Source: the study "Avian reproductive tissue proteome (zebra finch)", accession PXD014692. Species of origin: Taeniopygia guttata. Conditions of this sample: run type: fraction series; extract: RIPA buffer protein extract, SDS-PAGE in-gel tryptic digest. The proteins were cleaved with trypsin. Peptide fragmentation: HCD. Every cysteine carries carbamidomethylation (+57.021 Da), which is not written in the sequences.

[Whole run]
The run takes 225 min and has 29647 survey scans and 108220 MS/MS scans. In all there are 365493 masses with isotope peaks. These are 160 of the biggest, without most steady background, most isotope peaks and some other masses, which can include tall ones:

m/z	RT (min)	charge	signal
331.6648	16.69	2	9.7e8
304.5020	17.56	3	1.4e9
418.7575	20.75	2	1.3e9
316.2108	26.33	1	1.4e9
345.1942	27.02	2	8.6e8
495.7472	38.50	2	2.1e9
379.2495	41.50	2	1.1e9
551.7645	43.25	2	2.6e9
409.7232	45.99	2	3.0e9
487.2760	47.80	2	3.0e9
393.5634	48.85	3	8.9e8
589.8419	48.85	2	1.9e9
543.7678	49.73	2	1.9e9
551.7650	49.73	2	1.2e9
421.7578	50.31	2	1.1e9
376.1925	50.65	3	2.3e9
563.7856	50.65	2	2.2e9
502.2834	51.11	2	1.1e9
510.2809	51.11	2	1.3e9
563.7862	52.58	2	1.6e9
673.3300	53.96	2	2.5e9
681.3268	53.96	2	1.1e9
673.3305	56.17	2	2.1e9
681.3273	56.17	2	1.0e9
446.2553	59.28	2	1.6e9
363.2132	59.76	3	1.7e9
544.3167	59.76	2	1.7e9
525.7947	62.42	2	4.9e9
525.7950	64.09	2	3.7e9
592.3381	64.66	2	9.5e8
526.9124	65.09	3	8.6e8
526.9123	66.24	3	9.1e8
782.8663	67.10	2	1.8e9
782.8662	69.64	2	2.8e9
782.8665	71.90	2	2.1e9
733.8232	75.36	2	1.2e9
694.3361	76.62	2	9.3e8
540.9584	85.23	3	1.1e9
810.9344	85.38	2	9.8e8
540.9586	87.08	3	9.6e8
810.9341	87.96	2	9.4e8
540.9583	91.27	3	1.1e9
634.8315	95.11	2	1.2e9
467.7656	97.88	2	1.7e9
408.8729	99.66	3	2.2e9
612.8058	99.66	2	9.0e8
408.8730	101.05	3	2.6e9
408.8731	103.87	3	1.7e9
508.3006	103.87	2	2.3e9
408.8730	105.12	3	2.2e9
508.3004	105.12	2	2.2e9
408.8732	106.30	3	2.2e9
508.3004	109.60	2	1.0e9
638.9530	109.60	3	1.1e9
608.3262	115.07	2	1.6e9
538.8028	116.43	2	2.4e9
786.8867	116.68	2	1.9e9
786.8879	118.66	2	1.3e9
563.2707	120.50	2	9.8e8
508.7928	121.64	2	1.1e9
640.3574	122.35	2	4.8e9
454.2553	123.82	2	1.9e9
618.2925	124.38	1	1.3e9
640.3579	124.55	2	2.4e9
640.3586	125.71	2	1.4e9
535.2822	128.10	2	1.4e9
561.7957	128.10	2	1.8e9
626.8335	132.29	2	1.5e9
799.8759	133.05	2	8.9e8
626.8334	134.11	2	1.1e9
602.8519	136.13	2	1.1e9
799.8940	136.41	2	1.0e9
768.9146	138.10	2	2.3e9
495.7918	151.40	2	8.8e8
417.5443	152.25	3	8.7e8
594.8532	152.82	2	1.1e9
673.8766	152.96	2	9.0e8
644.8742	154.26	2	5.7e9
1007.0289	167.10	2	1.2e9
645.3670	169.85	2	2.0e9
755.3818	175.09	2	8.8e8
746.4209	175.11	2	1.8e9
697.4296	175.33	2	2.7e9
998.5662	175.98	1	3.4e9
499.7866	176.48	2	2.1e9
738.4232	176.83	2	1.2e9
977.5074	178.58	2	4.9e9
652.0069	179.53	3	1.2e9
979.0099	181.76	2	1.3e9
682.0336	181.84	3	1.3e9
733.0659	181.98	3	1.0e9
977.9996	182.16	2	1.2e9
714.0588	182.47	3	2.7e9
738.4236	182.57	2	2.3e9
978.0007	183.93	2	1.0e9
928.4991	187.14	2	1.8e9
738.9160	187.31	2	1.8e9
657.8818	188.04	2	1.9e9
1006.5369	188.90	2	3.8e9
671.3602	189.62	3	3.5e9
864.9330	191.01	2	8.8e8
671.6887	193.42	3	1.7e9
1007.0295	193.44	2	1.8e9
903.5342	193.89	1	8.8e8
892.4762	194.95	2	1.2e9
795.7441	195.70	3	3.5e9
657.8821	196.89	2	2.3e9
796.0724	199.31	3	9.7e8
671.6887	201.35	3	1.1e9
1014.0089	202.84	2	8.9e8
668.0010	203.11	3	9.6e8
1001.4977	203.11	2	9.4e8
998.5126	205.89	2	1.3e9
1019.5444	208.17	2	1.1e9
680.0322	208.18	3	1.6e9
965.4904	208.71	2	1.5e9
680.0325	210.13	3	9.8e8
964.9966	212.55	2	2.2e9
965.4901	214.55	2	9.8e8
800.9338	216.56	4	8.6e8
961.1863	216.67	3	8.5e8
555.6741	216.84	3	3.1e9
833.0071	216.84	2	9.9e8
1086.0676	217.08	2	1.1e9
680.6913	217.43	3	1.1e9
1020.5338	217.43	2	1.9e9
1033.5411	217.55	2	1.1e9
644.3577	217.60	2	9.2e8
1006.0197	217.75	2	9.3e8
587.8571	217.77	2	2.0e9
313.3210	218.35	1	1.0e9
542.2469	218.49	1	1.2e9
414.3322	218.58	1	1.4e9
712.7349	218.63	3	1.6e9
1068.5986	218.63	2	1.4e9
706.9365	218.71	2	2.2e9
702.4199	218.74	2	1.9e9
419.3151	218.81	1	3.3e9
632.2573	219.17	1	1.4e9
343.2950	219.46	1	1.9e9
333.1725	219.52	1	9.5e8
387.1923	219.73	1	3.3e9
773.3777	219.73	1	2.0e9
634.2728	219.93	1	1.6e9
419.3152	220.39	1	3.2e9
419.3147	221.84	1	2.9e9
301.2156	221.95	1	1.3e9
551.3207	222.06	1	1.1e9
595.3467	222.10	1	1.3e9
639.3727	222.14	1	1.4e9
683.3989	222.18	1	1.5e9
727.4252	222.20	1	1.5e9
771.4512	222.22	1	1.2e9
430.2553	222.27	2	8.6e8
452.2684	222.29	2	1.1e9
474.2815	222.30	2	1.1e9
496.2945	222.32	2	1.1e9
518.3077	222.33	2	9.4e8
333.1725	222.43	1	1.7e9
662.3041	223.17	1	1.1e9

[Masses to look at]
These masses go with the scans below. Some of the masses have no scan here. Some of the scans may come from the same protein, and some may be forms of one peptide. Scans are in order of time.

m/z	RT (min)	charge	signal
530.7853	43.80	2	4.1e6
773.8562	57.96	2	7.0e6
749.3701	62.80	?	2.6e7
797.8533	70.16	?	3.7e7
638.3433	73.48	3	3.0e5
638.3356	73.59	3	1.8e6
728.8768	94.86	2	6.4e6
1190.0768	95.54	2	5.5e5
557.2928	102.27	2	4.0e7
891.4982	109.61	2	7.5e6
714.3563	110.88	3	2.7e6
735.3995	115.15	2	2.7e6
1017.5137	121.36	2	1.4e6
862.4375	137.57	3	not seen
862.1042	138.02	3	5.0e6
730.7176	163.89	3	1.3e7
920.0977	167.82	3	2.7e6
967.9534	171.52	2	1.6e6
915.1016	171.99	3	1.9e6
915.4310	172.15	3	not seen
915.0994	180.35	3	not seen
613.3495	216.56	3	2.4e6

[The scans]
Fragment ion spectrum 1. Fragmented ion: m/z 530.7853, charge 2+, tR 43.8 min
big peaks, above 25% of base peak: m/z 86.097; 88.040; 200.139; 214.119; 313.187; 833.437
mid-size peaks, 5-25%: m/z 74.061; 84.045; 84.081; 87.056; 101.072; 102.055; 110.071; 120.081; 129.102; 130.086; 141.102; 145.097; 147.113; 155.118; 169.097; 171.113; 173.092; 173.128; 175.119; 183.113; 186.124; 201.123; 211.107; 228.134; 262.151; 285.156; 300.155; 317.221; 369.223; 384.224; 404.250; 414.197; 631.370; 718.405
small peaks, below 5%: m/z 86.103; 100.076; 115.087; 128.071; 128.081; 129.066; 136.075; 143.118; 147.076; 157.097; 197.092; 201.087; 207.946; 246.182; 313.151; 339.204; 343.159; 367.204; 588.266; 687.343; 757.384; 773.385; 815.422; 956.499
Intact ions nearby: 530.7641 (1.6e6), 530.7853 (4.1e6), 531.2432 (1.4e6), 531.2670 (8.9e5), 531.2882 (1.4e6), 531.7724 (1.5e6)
Candidate: NLDSGAVSAVK
Probability: 0.99
Other contenders: nothing close
Peaks accounted for:
86.097 immonium L/I
200.139 a2+
833.437 y9+
88.040 immonium D
228.134 b2+
84.081 immonium K-NH3
129.102 y1-H2O+
147.113 y1+
718.405 y8+
87.056 a1+
211.107 b2-NH3+
171.113 int AV
404.250 y4+
130.086 y1-NH3+
631.370 y7+
317.221 y3+
101.072 int GA-CO
129.066 int GA
815.422 y9-H2O+
143.118 int AV-CO
343.159 b3+
246.182 y2+

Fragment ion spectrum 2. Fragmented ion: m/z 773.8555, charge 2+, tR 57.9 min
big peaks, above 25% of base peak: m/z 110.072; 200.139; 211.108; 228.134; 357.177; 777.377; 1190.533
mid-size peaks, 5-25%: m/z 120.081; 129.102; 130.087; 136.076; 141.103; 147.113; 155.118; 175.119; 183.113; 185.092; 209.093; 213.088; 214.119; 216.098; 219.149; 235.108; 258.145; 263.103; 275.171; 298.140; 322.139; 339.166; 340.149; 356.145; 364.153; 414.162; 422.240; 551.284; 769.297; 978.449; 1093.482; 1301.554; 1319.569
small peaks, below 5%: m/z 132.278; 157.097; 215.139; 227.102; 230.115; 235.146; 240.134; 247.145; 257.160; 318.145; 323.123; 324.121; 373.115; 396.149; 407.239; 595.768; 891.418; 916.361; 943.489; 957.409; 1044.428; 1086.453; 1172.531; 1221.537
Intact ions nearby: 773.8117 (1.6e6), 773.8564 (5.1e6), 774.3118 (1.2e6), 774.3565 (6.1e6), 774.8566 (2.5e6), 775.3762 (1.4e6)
Candidate: NLEPDSNPEEFQK
Probability: 0.99
Other contenders: nothing close
Peaks accounted for:
228.134 b2+
200.139 a2+
1190.533 y10+
357.177 b3+
211.108 b2-NH3+
777.377 y6+
120.081 immonium F
147.113 y1+
129.102 y1-H2O+
340.149 b3-NH3+
978.449 y8+
130.087 y1-NH3+
213.088 int PD
258.145 y2-NH3+
275.171 y2+
422.240 y3+
339.166 b3-H2O+
1319.569 y11+
356.145 int PEE
414.162 int PDSN
1093.482 y9+
551.284 y4+
1301.554 y11-H2O+
209.093 int EP-H2O
185.092 int PD-CO
891.418 y7+
257.160 y2-H2O+
595.768 y10++
227.102 int EP
1172.531 y10-H2O+

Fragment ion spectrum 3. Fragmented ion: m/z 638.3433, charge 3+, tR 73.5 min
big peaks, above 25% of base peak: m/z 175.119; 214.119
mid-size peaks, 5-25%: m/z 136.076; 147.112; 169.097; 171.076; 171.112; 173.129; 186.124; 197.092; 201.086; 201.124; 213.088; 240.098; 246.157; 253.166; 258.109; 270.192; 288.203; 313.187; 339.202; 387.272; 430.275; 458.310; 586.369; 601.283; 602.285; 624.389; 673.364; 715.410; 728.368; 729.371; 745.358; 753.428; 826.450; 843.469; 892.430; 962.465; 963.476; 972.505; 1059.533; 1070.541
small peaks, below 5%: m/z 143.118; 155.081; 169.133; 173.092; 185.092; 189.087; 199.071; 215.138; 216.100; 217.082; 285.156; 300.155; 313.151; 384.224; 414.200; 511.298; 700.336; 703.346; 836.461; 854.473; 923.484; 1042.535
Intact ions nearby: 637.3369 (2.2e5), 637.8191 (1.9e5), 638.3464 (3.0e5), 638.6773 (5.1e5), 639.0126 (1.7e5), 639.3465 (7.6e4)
Candidate: LRPGSIETSEQEQAVLR
Probability: 0.99
Other contenders: nothing close
Peaks accounted for:
175.119 y1+
715.410 y6+
843.469 y7+
253.166 b2-NH3+
753.428 b7+
586.369 y5+
270.192 b2+
288.203 y2+
458.310 y4+
624.389 b6+
387.272 y3+
826.450 y7-NH3+
1070.541 b10+
972.505 y8+
1059.533 y9+
923.484 b9-H2O+
854.473 b8+
836.461 b8-H2O+
511.298 b5+

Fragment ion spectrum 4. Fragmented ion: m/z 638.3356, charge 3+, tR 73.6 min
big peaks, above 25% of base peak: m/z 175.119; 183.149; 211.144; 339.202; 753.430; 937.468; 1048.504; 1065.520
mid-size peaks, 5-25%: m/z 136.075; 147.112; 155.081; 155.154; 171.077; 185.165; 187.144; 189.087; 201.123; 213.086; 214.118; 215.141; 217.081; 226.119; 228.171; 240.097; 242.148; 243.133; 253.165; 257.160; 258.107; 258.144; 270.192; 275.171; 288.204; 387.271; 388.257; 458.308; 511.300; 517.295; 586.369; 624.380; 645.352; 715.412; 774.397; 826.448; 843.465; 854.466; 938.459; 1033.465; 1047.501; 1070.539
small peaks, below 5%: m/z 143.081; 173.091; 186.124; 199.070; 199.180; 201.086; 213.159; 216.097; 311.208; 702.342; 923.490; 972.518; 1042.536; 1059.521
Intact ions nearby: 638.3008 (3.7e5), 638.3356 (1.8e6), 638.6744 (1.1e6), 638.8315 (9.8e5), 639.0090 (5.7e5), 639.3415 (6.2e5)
Same precursor as scan 3 and at about the same time. Recurring here: scan 3's y1+, y2+, y3+, y4+, y5+, y6+, y7+ and y8+.
Candidate: LRPGSIETSEQEQAVLR
Probability: 0.90
Other contenders: nothing close
Peaks accounted for:
175.119 y1+
753.430 b7+
843.465 y7+
715.412 y6+
458.308 y4+
586.369 y5+
253.165 b2-NH3+
270.192 b2+
288.204 y2+
387.271 y3+
624.380 b6+
258.144 int GSI
1070.539 b10+
826.448 y7-NH3+
854.466 b8+
511.300 b5+
972.518 y8+
923.490 b9-H2O+
1042.536 y9-NH3+

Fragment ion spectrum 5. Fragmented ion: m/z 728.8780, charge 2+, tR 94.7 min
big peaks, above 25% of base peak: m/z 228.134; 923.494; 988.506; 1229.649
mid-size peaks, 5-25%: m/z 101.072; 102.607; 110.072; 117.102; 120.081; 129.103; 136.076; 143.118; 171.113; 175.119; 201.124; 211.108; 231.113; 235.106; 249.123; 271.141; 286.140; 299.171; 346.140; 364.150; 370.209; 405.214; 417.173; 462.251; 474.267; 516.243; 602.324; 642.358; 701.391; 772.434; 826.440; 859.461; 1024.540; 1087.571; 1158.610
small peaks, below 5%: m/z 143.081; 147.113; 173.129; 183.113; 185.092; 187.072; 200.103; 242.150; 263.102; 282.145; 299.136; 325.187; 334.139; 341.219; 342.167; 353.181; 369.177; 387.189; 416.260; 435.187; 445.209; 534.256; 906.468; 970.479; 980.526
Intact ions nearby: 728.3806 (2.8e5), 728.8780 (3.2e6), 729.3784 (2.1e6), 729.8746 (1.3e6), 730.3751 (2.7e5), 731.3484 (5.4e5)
Candidate: VADFTPPSPEQIR
Probability: 0.99
Other contenders: nothing close
Peaks accounted for:
923.494 y8+
286.140 b3+
826.440 y7+
120.081 immonium F
175.119 y1+
1024.540 y9+
462.251 y8++
171.113 b2+
346.140 int DFT-H2O
642.358 y5+
364.150 int DFT
143.118 a2+
405.214 y7-NH3++
101.072 immonium Q
516.243 b5-H2O+
534.256 b5+
282.145 int PPS
435.187 int ADFT
906.468 y8-NH3+
334.139 int ADF
416.260 y3+

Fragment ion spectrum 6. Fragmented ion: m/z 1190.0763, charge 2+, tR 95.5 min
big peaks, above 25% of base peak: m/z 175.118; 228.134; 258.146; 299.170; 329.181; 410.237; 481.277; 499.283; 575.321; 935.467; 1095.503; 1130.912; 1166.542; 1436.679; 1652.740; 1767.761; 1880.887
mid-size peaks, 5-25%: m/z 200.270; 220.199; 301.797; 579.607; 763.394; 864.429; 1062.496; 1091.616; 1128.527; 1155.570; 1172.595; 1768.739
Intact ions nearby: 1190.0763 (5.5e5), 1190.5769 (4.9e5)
Candidate: TVGAVAIDSEGNVACATSTGGLSNK
Probability: 0.99
Other contenders: nothing close
Peaks accounted for:
329.181 b4+
935.467 y10+
1767.761 y18+
1095.503 y11+
299.170 int GAVA
481.277 b6-H2O+
228.134 int VGA
1166.542 y12+
1436.679 y15+
575.321 y6+
258.146 b3+
1880.887 y19+
1652.740 y17+
499.283 b6+
410.237 b5-H2O+
864.429 y9+
763.394 y8+

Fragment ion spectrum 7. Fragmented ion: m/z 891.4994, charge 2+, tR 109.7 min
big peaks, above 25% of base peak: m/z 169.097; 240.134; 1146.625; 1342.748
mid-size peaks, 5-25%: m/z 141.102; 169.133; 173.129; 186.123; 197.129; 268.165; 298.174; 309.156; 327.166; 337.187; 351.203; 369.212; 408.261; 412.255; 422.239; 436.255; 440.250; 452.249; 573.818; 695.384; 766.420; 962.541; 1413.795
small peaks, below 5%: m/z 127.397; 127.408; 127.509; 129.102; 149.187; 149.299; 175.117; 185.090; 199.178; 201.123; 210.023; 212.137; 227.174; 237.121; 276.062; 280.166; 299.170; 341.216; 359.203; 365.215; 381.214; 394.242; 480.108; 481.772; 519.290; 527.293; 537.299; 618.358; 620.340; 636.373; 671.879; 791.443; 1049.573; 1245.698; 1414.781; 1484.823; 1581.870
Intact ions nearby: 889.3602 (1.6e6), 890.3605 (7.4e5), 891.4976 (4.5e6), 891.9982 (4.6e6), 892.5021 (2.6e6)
Candidate: SLPAAPVPSPVAPAPAPSR
Probability: 0.99
Other contenders: nothing close
Peaks accounted for:
1342.748 y14+
1146.625 y12+
240.134 int PAA
169.097 int PA
436.255 int PAAPV
695.384 y7+
422.239 b5-H2O+
440.250 b5+
351.203 b4-H2O+
962.541 y10+
169.133 int PV-CO
412.255 a5+
369.212 b4+
141.102 int PA-CO
337.187 int PAAP
197.129 int PV
766.420 y8+
268.165 int APV
1413.795 y15+
173.129 a2+
298.174 b3+
452.249 int PSPVA
573.818 y12++
527.293 y5+
201.123 b2+
1245.698 y13+
280.166 b3-H2O+
359.203 y3+
791.443 y17++
381.214 int PVPS
1049.573 y11+
636.373 b7+
1581.870 y17+
175.117 y1+
1484.823 y16+
618.358 b7-H2O+
519.290 b6-H2O+
365.215 int APVP
671.879 y14++
537.299 b6+
341.216 a4+
481.772 y10++

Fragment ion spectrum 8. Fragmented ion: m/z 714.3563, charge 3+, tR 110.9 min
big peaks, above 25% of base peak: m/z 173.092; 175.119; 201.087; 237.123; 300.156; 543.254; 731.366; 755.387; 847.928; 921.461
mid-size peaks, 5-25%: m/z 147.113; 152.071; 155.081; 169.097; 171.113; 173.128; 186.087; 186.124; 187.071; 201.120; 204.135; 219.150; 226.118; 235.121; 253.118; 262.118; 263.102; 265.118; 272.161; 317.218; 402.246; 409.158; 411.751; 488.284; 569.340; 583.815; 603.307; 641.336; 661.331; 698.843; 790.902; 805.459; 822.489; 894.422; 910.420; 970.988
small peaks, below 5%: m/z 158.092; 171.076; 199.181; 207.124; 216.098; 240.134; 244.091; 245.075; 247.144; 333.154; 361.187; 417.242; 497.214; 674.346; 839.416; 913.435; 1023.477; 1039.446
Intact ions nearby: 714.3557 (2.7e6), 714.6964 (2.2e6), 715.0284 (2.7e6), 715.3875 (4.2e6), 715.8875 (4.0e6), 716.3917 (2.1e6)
Candidate: AEVFNALDDQSEPRPPLSR
Probability: 0.99
Other contenders: nothing close
Peaks accounted for:
201.087 b2+
543.254 b5-H2O+
173.092 a2+
847.928 y15++
175.119 y1+
921.461 y16++
755.387 y13++
300.156 b3+
790.902 y14++
583.815 y10++
641.336 y11++
698.843 y12++
411.751 y7++
219.150 int VF-CO
569.340 y5+
262.118 int FN
822.489 y7+
970.988 y17++
186.087 int NA
805.459 y7-NH3+
272.161 a3+
333.154 int FNA
361.187 int VFN
839.416 y15-NH3++
158.092 y1-NH3+
247.144 int VF
216.098 int QS
244.091 int DQ

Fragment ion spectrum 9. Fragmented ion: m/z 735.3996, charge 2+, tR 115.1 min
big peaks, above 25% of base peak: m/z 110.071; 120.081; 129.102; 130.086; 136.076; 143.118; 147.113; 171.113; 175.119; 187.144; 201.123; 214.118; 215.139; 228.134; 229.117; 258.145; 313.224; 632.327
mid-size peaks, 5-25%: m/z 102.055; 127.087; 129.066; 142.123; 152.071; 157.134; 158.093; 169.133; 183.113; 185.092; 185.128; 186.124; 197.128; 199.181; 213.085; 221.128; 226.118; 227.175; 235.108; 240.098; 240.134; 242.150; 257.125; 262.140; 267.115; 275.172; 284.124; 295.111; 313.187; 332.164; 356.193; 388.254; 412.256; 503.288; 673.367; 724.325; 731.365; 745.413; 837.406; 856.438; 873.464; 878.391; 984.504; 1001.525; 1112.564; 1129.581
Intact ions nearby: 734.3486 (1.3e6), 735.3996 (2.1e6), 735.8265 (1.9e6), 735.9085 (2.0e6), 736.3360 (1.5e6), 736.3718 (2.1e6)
Candidate: IGGLQQQIEDLQK
Probability: 0.99
Other contenders: nothing close
Peaks accounted for:
147.113 y1+
129.102 y1-H2O+
228.134 b3+
143.118 a2+
130.086 y1-NH3+
171.113 b2+
258.145 y2-NH3+
632.327 y5+
745.413 y6+
102.055 immonium E
1001.525 y8+
503.288 y4+
984.504 y8-NH3+
1112.564 y9-NH3+
275.172 y2+
356.193 int GGLQ
873.464 y7+
1129.581 y9+
856.438 y7-NH3+
388.254 y3+

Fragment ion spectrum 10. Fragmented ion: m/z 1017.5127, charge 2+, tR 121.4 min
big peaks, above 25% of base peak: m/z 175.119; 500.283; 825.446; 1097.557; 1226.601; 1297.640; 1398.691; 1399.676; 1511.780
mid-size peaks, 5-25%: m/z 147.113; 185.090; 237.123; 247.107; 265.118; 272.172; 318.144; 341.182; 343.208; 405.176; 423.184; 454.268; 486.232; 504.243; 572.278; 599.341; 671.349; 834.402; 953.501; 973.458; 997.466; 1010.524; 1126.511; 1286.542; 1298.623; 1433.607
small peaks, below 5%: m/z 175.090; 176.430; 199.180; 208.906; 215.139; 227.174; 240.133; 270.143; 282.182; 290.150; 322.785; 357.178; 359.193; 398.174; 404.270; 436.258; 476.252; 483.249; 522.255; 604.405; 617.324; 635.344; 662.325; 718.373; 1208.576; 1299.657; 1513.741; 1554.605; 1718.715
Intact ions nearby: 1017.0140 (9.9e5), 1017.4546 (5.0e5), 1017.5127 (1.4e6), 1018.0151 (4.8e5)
Candidate: YTASVLTAESGQPEVPLDR as its M+1 isotope
Probability: 0.99
Other contenders: nothing close
Peaks accounted for:
500.283 y4+
825.446 y7+
1398.691 y13+
175.119 y1+
1511.780 y14+
1097.557 y10+
1297.640 y12+
1226.601 y11+
1010.524 y9+
504.243 b5-H2O+
405.176 b4-H2O+
599.341 y5+
237.123 a2+
265.118 b2+
953.501 y8+
318.144 b3-H2O+
247.107 b2-H2O+
423.184 b4+
617.324 b6-H2O+
359.193 int TASV
215.139 int LT
522.255 b5+
1208.576 b12+
718.373 b7-H2O+
483.249 y4-NH3+
635.344 b6+
290.150 y2+

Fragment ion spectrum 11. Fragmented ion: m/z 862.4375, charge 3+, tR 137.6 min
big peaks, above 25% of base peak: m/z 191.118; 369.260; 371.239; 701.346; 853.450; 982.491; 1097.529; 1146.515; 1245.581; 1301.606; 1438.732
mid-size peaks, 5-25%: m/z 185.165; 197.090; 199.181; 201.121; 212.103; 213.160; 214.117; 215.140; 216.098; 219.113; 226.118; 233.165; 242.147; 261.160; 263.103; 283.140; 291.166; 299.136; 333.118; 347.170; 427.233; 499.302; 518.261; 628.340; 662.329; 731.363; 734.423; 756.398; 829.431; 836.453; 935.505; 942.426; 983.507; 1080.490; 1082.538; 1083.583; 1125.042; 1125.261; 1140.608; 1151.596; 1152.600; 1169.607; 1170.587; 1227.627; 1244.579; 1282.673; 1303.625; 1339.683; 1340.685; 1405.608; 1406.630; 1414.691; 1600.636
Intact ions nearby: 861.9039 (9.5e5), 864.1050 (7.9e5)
Candidate: VLRPPGGGSNFSLGFDEPQEQPVR as its M+2 isotope
Probability: 0.99
Other contenders: nothing close
Peaks accounted for:
853.450 y7+
371.239 y3+
1301.606 y11+
1097.529 y9+
982.491 y8+
1245.581 y10+ isotope
369.260 b3+
935.505 b10+
185.165 a2+
499.302 y4+
226.118 int PQ
1244.579 y10+
1152.600 b12-H2O+ isotope
628.340 y5+
1414.691 y12+
1169.607 b12+
212.103 int PGG
263.103 int FD
756.398 y6+
213.160 b2+
427.233 y7++
201.121 int SL
1151.596 b12-H2O+
1080.490 y9-NH3+
1282.673 b13+
734.423 b8+

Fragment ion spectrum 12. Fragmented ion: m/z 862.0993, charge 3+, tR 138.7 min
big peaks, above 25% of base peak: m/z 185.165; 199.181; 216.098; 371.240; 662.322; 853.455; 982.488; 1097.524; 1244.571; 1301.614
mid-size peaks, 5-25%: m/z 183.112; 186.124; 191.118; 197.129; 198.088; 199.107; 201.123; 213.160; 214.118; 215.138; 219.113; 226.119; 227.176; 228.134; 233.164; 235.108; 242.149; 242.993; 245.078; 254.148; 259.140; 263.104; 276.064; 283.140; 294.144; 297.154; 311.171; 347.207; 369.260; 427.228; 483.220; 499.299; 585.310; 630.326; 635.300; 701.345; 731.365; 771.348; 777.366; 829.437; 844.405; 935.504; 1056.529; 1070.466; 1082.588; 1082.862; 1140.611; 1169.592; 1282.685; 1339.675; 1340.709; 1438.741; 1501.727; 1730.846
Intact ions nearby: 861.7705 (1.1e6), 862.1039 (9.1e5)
Candidate: VLRPPGGGSNFSLGFDEPQEQPVR as its M+1 isotope
Probability: 0.99
Other contenders: nothing close
Peaks accounted for:
853.455 y7+
1301.614 y11+
371.240 y3+
1097.524 y9+
982.488 y8+
185.165 a2+
935.504 b10+
226.119 int PQ
369.260 b3+
213.160 b2+
235.108 int FS
1169.592 b12+
499.299 y4+
201.123 int SL
1730.846 b17+
427.228 y7++
1082.588 b11+
483.220 int PQEQ
1282.685 b13+
197.129 int PV
1501.727 y13+
245.078 int DE
183.112 int SL-H2O
186.124 y3++
585.310 b12++
263.104 int FD

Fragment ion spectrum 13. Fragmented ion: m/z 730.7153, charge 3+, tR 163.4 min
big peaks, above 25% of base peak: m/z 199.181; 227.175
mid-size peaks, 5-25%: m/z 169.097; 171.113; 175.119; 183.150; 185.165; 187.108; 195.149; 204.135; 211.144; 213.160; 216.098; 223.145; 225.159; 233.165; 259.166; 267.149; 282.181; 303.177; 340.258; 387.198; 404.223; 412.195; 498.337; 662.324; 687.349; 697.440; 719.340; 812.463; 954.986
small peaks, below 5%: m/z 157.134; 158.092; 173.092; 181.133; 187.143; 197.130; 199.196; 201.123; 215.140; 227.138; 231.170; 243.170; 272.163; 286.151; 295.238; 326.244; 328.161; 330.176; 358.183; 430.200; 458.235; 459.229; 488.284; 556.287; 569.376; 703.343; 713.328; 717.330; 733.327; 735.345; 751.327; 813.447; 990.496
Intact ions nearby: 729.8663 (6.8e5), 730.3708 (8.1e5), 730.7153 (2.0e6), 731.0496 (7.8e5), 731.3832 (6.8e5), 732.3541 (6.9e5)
Candidate: LPAPDEREEDLLDQAPLLR
Probability: 0.90
Other contenders: nothing close
Peaks accounted for:
175.119 y1+
211.144 b2+
697.440 y6+
183.150 a2+
954.986 y16++
498.337 y4+
812.463 y7+
282.181 b3+
990.496 y17++
158.092 y1-NH3+
569.376 y5+

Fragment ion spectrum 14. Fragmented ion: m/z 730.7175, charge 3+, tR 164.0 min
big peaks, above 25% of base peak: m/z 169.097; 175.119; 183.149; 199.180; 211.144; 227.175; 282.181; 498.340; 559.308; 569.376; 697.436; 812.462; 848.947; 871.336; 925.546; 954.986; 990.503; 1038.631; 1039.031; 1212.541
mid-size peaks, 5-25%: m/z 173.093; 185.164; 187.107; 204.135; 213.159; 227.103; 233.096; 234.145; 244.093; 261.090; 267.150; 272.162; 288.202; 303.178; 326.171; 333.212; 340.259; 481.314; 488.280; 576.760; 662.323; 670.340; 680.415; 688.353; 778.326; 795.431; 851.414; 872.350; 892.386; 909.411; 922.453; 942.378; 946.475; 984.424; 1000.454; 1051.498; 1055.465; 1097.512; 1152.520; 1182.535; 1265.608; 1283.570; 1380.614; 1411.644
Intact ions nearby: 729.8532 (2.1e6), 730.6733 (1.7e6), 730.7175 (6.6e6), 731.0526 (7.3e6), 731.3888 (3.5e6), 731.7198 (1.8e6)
The same precursor as scan 13. The peaks in common include scan 13's b3+, y1+, y4+, y5+, y6+, y7+, y16++ and y17++.
Candidate: LPAPDEREEDLLDQAPLLR
Probability: 0.99
Other contenders: nothing close
Peaks accounted for:
211.144 b2+
954.986 y16++
812.462 y7+
498.340 y4+
697.436 y6+
183.149 a2+
169.097 int PA
990.503 y17++
227.175 int LL
569.376 y5+
175.119 y1+
199.180 int LL-CO
848.947 y14++
282.181 b3+
1039.031 y18++
1038.631 y9+
925.546 y8+
1152.520 b10+
680.415 y6-NH3+
1265.608 b11+
576.760 b10++
244.093 int DQ
481.314 y4-NH3+
795.431 y7-NH3+
946.475 y16-NH3++
288.202 y2+

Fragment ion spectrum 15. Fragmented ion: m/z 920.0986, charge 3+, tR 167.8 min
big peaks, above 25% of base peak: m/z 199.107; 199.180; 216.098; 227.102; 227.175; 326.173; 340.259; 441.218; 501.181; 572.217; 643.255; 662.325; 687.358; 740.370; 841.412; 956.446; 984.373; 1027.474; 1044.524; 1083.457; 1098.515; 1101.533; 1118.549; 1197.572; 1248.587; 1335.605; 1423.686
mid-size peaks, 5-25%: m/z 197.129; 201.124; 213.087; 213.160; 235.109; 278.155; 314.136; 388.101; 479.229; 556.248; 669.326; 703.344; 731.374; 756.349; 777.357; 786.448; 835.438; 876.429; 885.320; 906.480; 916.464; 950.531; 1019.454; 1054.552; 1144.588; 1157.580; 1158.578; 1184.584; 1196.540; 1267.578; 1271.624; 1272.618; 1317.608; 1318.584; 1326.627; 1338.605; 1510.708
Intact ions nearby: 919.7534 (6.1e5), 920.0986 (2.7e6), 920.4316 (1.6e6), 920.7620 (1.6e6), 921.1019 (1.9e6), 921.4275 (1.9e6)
Candidate: LILYHM[Oxidation]EQGM[Oxidation]SPEVAADTALDYMK
Probability: 0.99
Other contenders: nothing close
Peaks accounted for:
1098.515 y10+
199.180 a2+
227.175 b2+
1027.474 y9+
227.102 int PE
1197.572 y11+
956.446 y8+
1423.686 y13+
1335.605 b11+
441.218 y3+
1044.524 b8+
326.173 int PEV
841.412 y7+
340.259 b3+
1248.587 b10+
199.107 int PE-CO
1101.533 b9+
740.370 y6+
314.136 int SPE
556.248 y4+
669.326 y5+
1510.708 y14+
1317.608 b11-H2O+
916.464 b7+
278.155 y2+
1318.584 b11-NH3+
1326.627 y12+
1184.584 b10-CH4SO+
703.344 y13-H2O++

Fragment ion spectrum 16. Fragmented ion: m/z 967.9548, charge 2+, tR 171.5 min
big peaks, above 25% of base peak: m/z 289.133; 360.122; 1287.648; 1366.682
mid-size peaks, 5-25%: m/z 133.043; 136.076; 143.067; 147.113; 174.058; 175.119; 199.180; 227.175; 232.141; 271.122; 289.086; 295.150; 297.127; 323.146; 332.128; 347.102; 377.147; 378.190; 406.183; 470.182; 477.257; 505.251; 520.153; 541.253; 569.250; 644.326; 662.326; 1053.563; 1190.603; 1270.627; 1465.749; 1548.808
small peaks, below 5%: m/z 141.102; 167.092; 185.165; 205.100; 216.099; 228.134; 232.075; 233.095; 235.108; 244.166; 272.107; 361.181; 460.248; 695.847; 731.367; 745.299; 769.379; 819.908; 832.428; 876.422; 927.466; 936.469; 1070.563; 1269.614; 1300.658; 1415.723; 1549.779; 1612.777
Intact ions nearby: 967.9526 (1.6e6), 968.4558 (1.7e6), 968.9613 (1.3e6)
Candidate: [Acetyl]-MDACKPPNFSWVVEGR
Probability: 0.90
Other contenders: nothing close
Peaks accounted for:
1287.648 y11+
360.122 b3+
289.133 int CK
289.086 b2+
470.182 b8-NH3++
175.119 y1+
1190.603 y10+
644.326 y11++
133.043 immonium C(cam)
332.128 a3+
347.102 int DAC
232.141 y2+
174.058 b1+
1270.627 y11-NH3+
520.153 b4+
232.075 int AC
235.108 int FS
1415.723 y12+
361.181 y3+
460.248 y4+
832.428 y7+
745.299 b6+

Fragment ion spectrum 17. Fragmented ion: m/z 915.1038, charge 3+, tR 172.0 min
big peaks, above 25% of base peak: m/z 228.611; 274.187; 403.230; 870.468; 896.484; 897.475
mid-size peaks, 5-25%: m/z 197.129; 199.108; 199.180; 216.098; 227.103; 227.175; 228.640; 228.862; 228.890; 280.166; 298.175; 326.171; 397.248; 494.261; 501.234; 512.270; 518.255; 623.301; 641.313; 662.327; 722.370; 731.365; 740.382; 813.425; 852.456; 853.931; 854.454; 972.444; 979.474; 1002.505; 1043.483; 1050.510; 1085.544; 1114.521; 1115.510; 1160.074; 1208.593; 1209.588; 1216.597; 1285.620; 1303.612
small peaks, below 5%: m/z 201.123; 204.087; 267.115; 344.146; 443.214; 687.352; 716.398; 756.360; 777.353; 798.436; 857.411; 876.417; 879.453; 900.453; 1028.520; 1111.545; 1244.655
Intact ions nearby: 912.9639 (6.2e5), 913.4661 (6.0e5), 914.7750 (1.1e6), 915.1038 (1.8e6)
Candidate: LILYHMEQGMSPEVAADTALDYM[Oxidation]K as its M+1 isotope
Probability: 0.90
Other contenders: nothing close
Peaks accounted for:
199.180 a2+
1114.521 y10+
227.175 b2+
1303.612 b11+
1043.483 y9+
1085.544 b9+
1050.510 y10-CH4SO+
1216.597 b10+
979.474 y9-CH4SO+
1285.620 b11-H2O+
972.444 y8+
756.360 y6+
900.453 b7+
857.411 y7+
1028.520 b8+

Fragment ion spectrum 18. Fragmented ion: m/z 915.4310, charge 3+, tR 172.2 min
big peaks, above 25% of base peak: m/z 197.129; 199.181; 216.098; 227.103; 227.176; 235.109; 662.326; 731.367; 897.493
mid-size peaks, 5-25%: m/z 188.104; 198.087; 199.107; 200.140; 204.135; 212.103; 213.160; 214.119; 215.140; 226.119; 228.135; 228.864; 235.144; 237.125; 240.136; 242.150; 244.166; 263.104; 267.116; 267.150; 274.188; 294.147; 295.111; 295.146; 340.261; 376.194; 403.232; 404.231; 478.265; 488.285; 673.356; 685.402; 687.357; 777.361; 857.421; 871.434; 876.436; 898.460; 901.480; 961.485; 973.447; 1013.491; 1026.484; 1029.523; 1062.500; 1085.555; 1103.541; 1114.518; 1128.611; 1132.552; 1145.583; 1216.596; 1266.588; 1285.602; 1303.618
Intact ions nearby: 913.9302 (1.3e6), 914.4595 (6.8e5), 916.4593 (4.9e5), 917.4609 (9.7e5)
Candidate: LILYHMEQGMSPEVAADTALDYM[Oxidation]K as its M+2 isotope
Probability: 0.75
Other contenders: nothing close
Peaks accounted for:
199.181 a2+
227.176 b2+
1216.596 b10+
340.261 b3+
242.150 int VAA
1303.618 b11+
1114.518 y10+
1085.555 b9+
857.421 y7+
294.147 y2+
1285.602 b11-H2O+

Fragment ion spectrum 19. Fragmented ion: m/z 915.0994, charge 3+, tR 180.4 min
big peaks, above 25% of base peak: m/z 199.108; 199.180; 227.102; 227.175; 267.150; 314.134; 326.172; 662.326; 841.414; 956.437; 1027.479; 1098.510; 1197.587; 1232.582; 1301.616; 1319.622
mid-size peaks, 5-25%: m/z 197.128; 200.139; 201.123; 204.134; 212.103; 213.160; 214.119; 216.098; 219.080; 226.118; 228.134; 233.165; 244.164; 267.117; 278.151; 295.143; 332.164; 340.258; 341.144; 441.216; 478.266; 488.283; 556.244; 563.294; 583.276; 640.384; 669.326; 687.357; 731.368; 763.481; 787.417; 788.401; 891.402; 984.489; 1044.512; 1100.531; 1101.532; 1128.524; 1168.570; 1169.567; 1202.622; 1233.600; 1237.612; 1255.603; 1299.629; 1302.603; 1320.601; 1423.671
Candidate: LILYHM[Oxidation]EQGMSPEVAADTALDYMK as its M+1 isotope
Probability: 0.98
Other contenders: nothing close
Peaks accounted for:
227.102 int PE
199.180 a2+
1098.510 y10+
227.175 b2+
1027.479 y9+
1197.587 y11+
326.172 int PEV
1319.622 b11+
199.108 int PE-CO
841.414 y7+
1301.616 b11-H2O+
314.134 int SPE
956.437 y8+
1232.582 b10+
1423.671 y13+
1101.532 b9+
441.216 y3+
556.244 y4+
1044.512 b8+
669.326 y5+
1302.603 b11-NH3+
278.151 y2+
219.080 int MS
340.258 b3+
640.384 b5+
583.276 int PEVAAD
787.417 b6+

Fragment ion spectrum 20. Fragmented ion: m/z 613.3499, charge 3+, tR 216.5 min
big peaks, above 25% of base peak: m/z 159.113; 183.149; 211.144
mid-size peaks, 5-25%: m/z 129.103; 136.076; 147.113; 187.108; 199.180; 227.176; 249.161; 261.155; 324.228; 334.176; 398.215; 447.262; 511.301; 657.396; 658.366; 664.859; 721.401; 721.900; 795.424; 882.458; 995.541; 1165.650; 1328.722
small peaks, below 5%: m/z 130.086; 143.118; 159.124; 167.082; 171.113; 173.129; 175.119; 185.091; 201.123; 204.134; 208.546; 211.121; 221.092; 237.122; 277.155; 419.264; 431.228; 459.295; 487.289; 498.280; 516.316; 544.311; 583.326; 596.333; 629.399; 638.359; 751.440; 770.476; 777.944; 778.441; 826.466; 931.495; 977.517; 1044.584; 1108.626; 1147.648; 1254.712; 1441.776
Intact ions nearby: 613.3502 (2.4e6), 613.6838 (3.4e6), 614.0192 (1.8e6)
Candidate: SVPLLYGILSHFLHGGK
Probability: 0.99
Other contenders: nothing close
Peaks accounted for:
159.113 a2+
183.149 int PL-CO
211.144 int PL
324.228 int PLL
882.458 y8+
261.155 y3+
398.215 y4+
187.108 b2+
995.541 y9+
334.176 int LYG
1165.650 y11+
658.366 y6+
199.180 int LL-CO
721.900 y13++ isotope
795.424 y7+
129.103 y1-H2O+
136.076 immonium Y
1328.722 y12+
721.401 y13++
664.859 y12++
511.301 y5+
249.161 int LY-CO
657.396 int PLLYGI
447.262 int LLYG
227.176 int LL
147.113 y1+
277.155 int LY
204.134 y2+
201.123 int LS
544.311 int PLLYG
583.326 y11++
221.092 int YG
826.466 y15++
173.129 int LS-CO
130.086 y1-NH3+
778.441 y14++ isotope
777.944 y14++
1108.626 y10+
171.113 int GI
487.289 int PLLY
1147.648 y11-H2O+
143.118 int GI-CO
498.280 y9++

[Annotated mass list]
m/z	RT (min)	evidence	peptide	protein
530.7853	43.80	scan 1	NLDSGAVSAVK	ASRGL1
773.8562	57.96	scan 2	NLEPDSNPEEFQK	ASRGL1
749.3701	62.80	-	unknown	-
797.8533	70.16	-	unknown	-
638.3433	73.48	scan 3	LRPGSIETSEQEQAVLR	DUSP23
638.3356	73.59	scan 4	LRPGSIETSEQEQAVLR	DUSP23
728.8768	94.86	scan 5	VADFTPPSPEQIR	DUSP23
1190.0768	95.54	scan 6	TVGAVAIDSEGNVACATSTGGLSNK	ASRGL1
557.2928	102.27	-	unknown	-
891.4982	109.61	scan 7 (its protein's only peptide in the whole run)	SLPAAPVPSPVAPAPAPSR	JPT1 (rests on one peptide)
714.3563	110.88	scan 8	AEVFNALDDQSEPRPPLSR	CEP20
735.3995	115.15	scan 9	IGGLQQQIEDLQK	HOOK1
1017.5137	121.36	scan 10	YTASVLTAESGQPEVPLDR as its M+1 isotope	CEP20
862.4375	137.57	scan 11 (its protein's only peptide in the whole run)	VLRPPGGGSNFSLGFDEPQEQPVR as its M+2 isotope	JPT1 (rests on one peptide)
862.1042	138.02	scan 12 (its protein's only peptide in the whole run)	VLRPPGGGSNFSLGFDEPQEQPVR as its M+1 isotope	JPT1 (rests on one peptide)
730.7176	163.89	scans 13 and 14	LPAPDEREEDLLDQAPLLR	FDX2
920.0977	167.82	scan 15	LILYHM[Oxidation]EQGM[Oxidation]SPEVAADTALDYMK	ASRGL1
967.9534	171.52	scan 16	[Acetyl]-MDACKPPNFSWVVEGR	DUSP23
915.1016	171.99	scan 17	LILYHMEQGMSPEVAADTALDYM[Oxidation]K as its M+1 isotope	ASRGL1
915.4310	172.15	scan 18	LILYHMEQGMSPEVAADTALDYM[Oxidation]K as its M+2 isotope (uncertain)	ASRGL1, if the peptide is right
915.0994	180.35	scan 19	LILYHM[Oxidation]EQGMSPEVAADTALDYMK as its M+1 isotope	ASRGL1
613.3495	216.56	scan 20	SVPLLYGILSHFLHGGK	CEP20

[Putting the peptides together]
- Scans 1, 2, 6, 15, 17 and 19: 4 peptides of Isoaspartyl peptidase/L-asparaginase (ASRGL1, H0ZR41). These scans cover residues 85-95, 150-162, 166-190 and 231-254 of its 316 residues. Scan 18 may belong here too.
- Scans 3, 4, 5 and 16: 3 peptides of Dual specificity protein phosphatase 23 (DUSP23, H1A1H8). These scans cover residues 1-16, 64-76 and 129-145 of its 156 residues.
- Scans 7, 11 and 12: 2 peptides of Jupiter microtubule associated homolog 1 (JPT1, B5FZM8). These scans cover residues 20-43 and 126-144 of its 157 residues.
- Scans 8, 10 and 20: 3 peptides of Centrosomal protein 20 (CEP20, H0Z554). These scans cover residues 30-48, 68-86 and 103-119 of its 198 residues.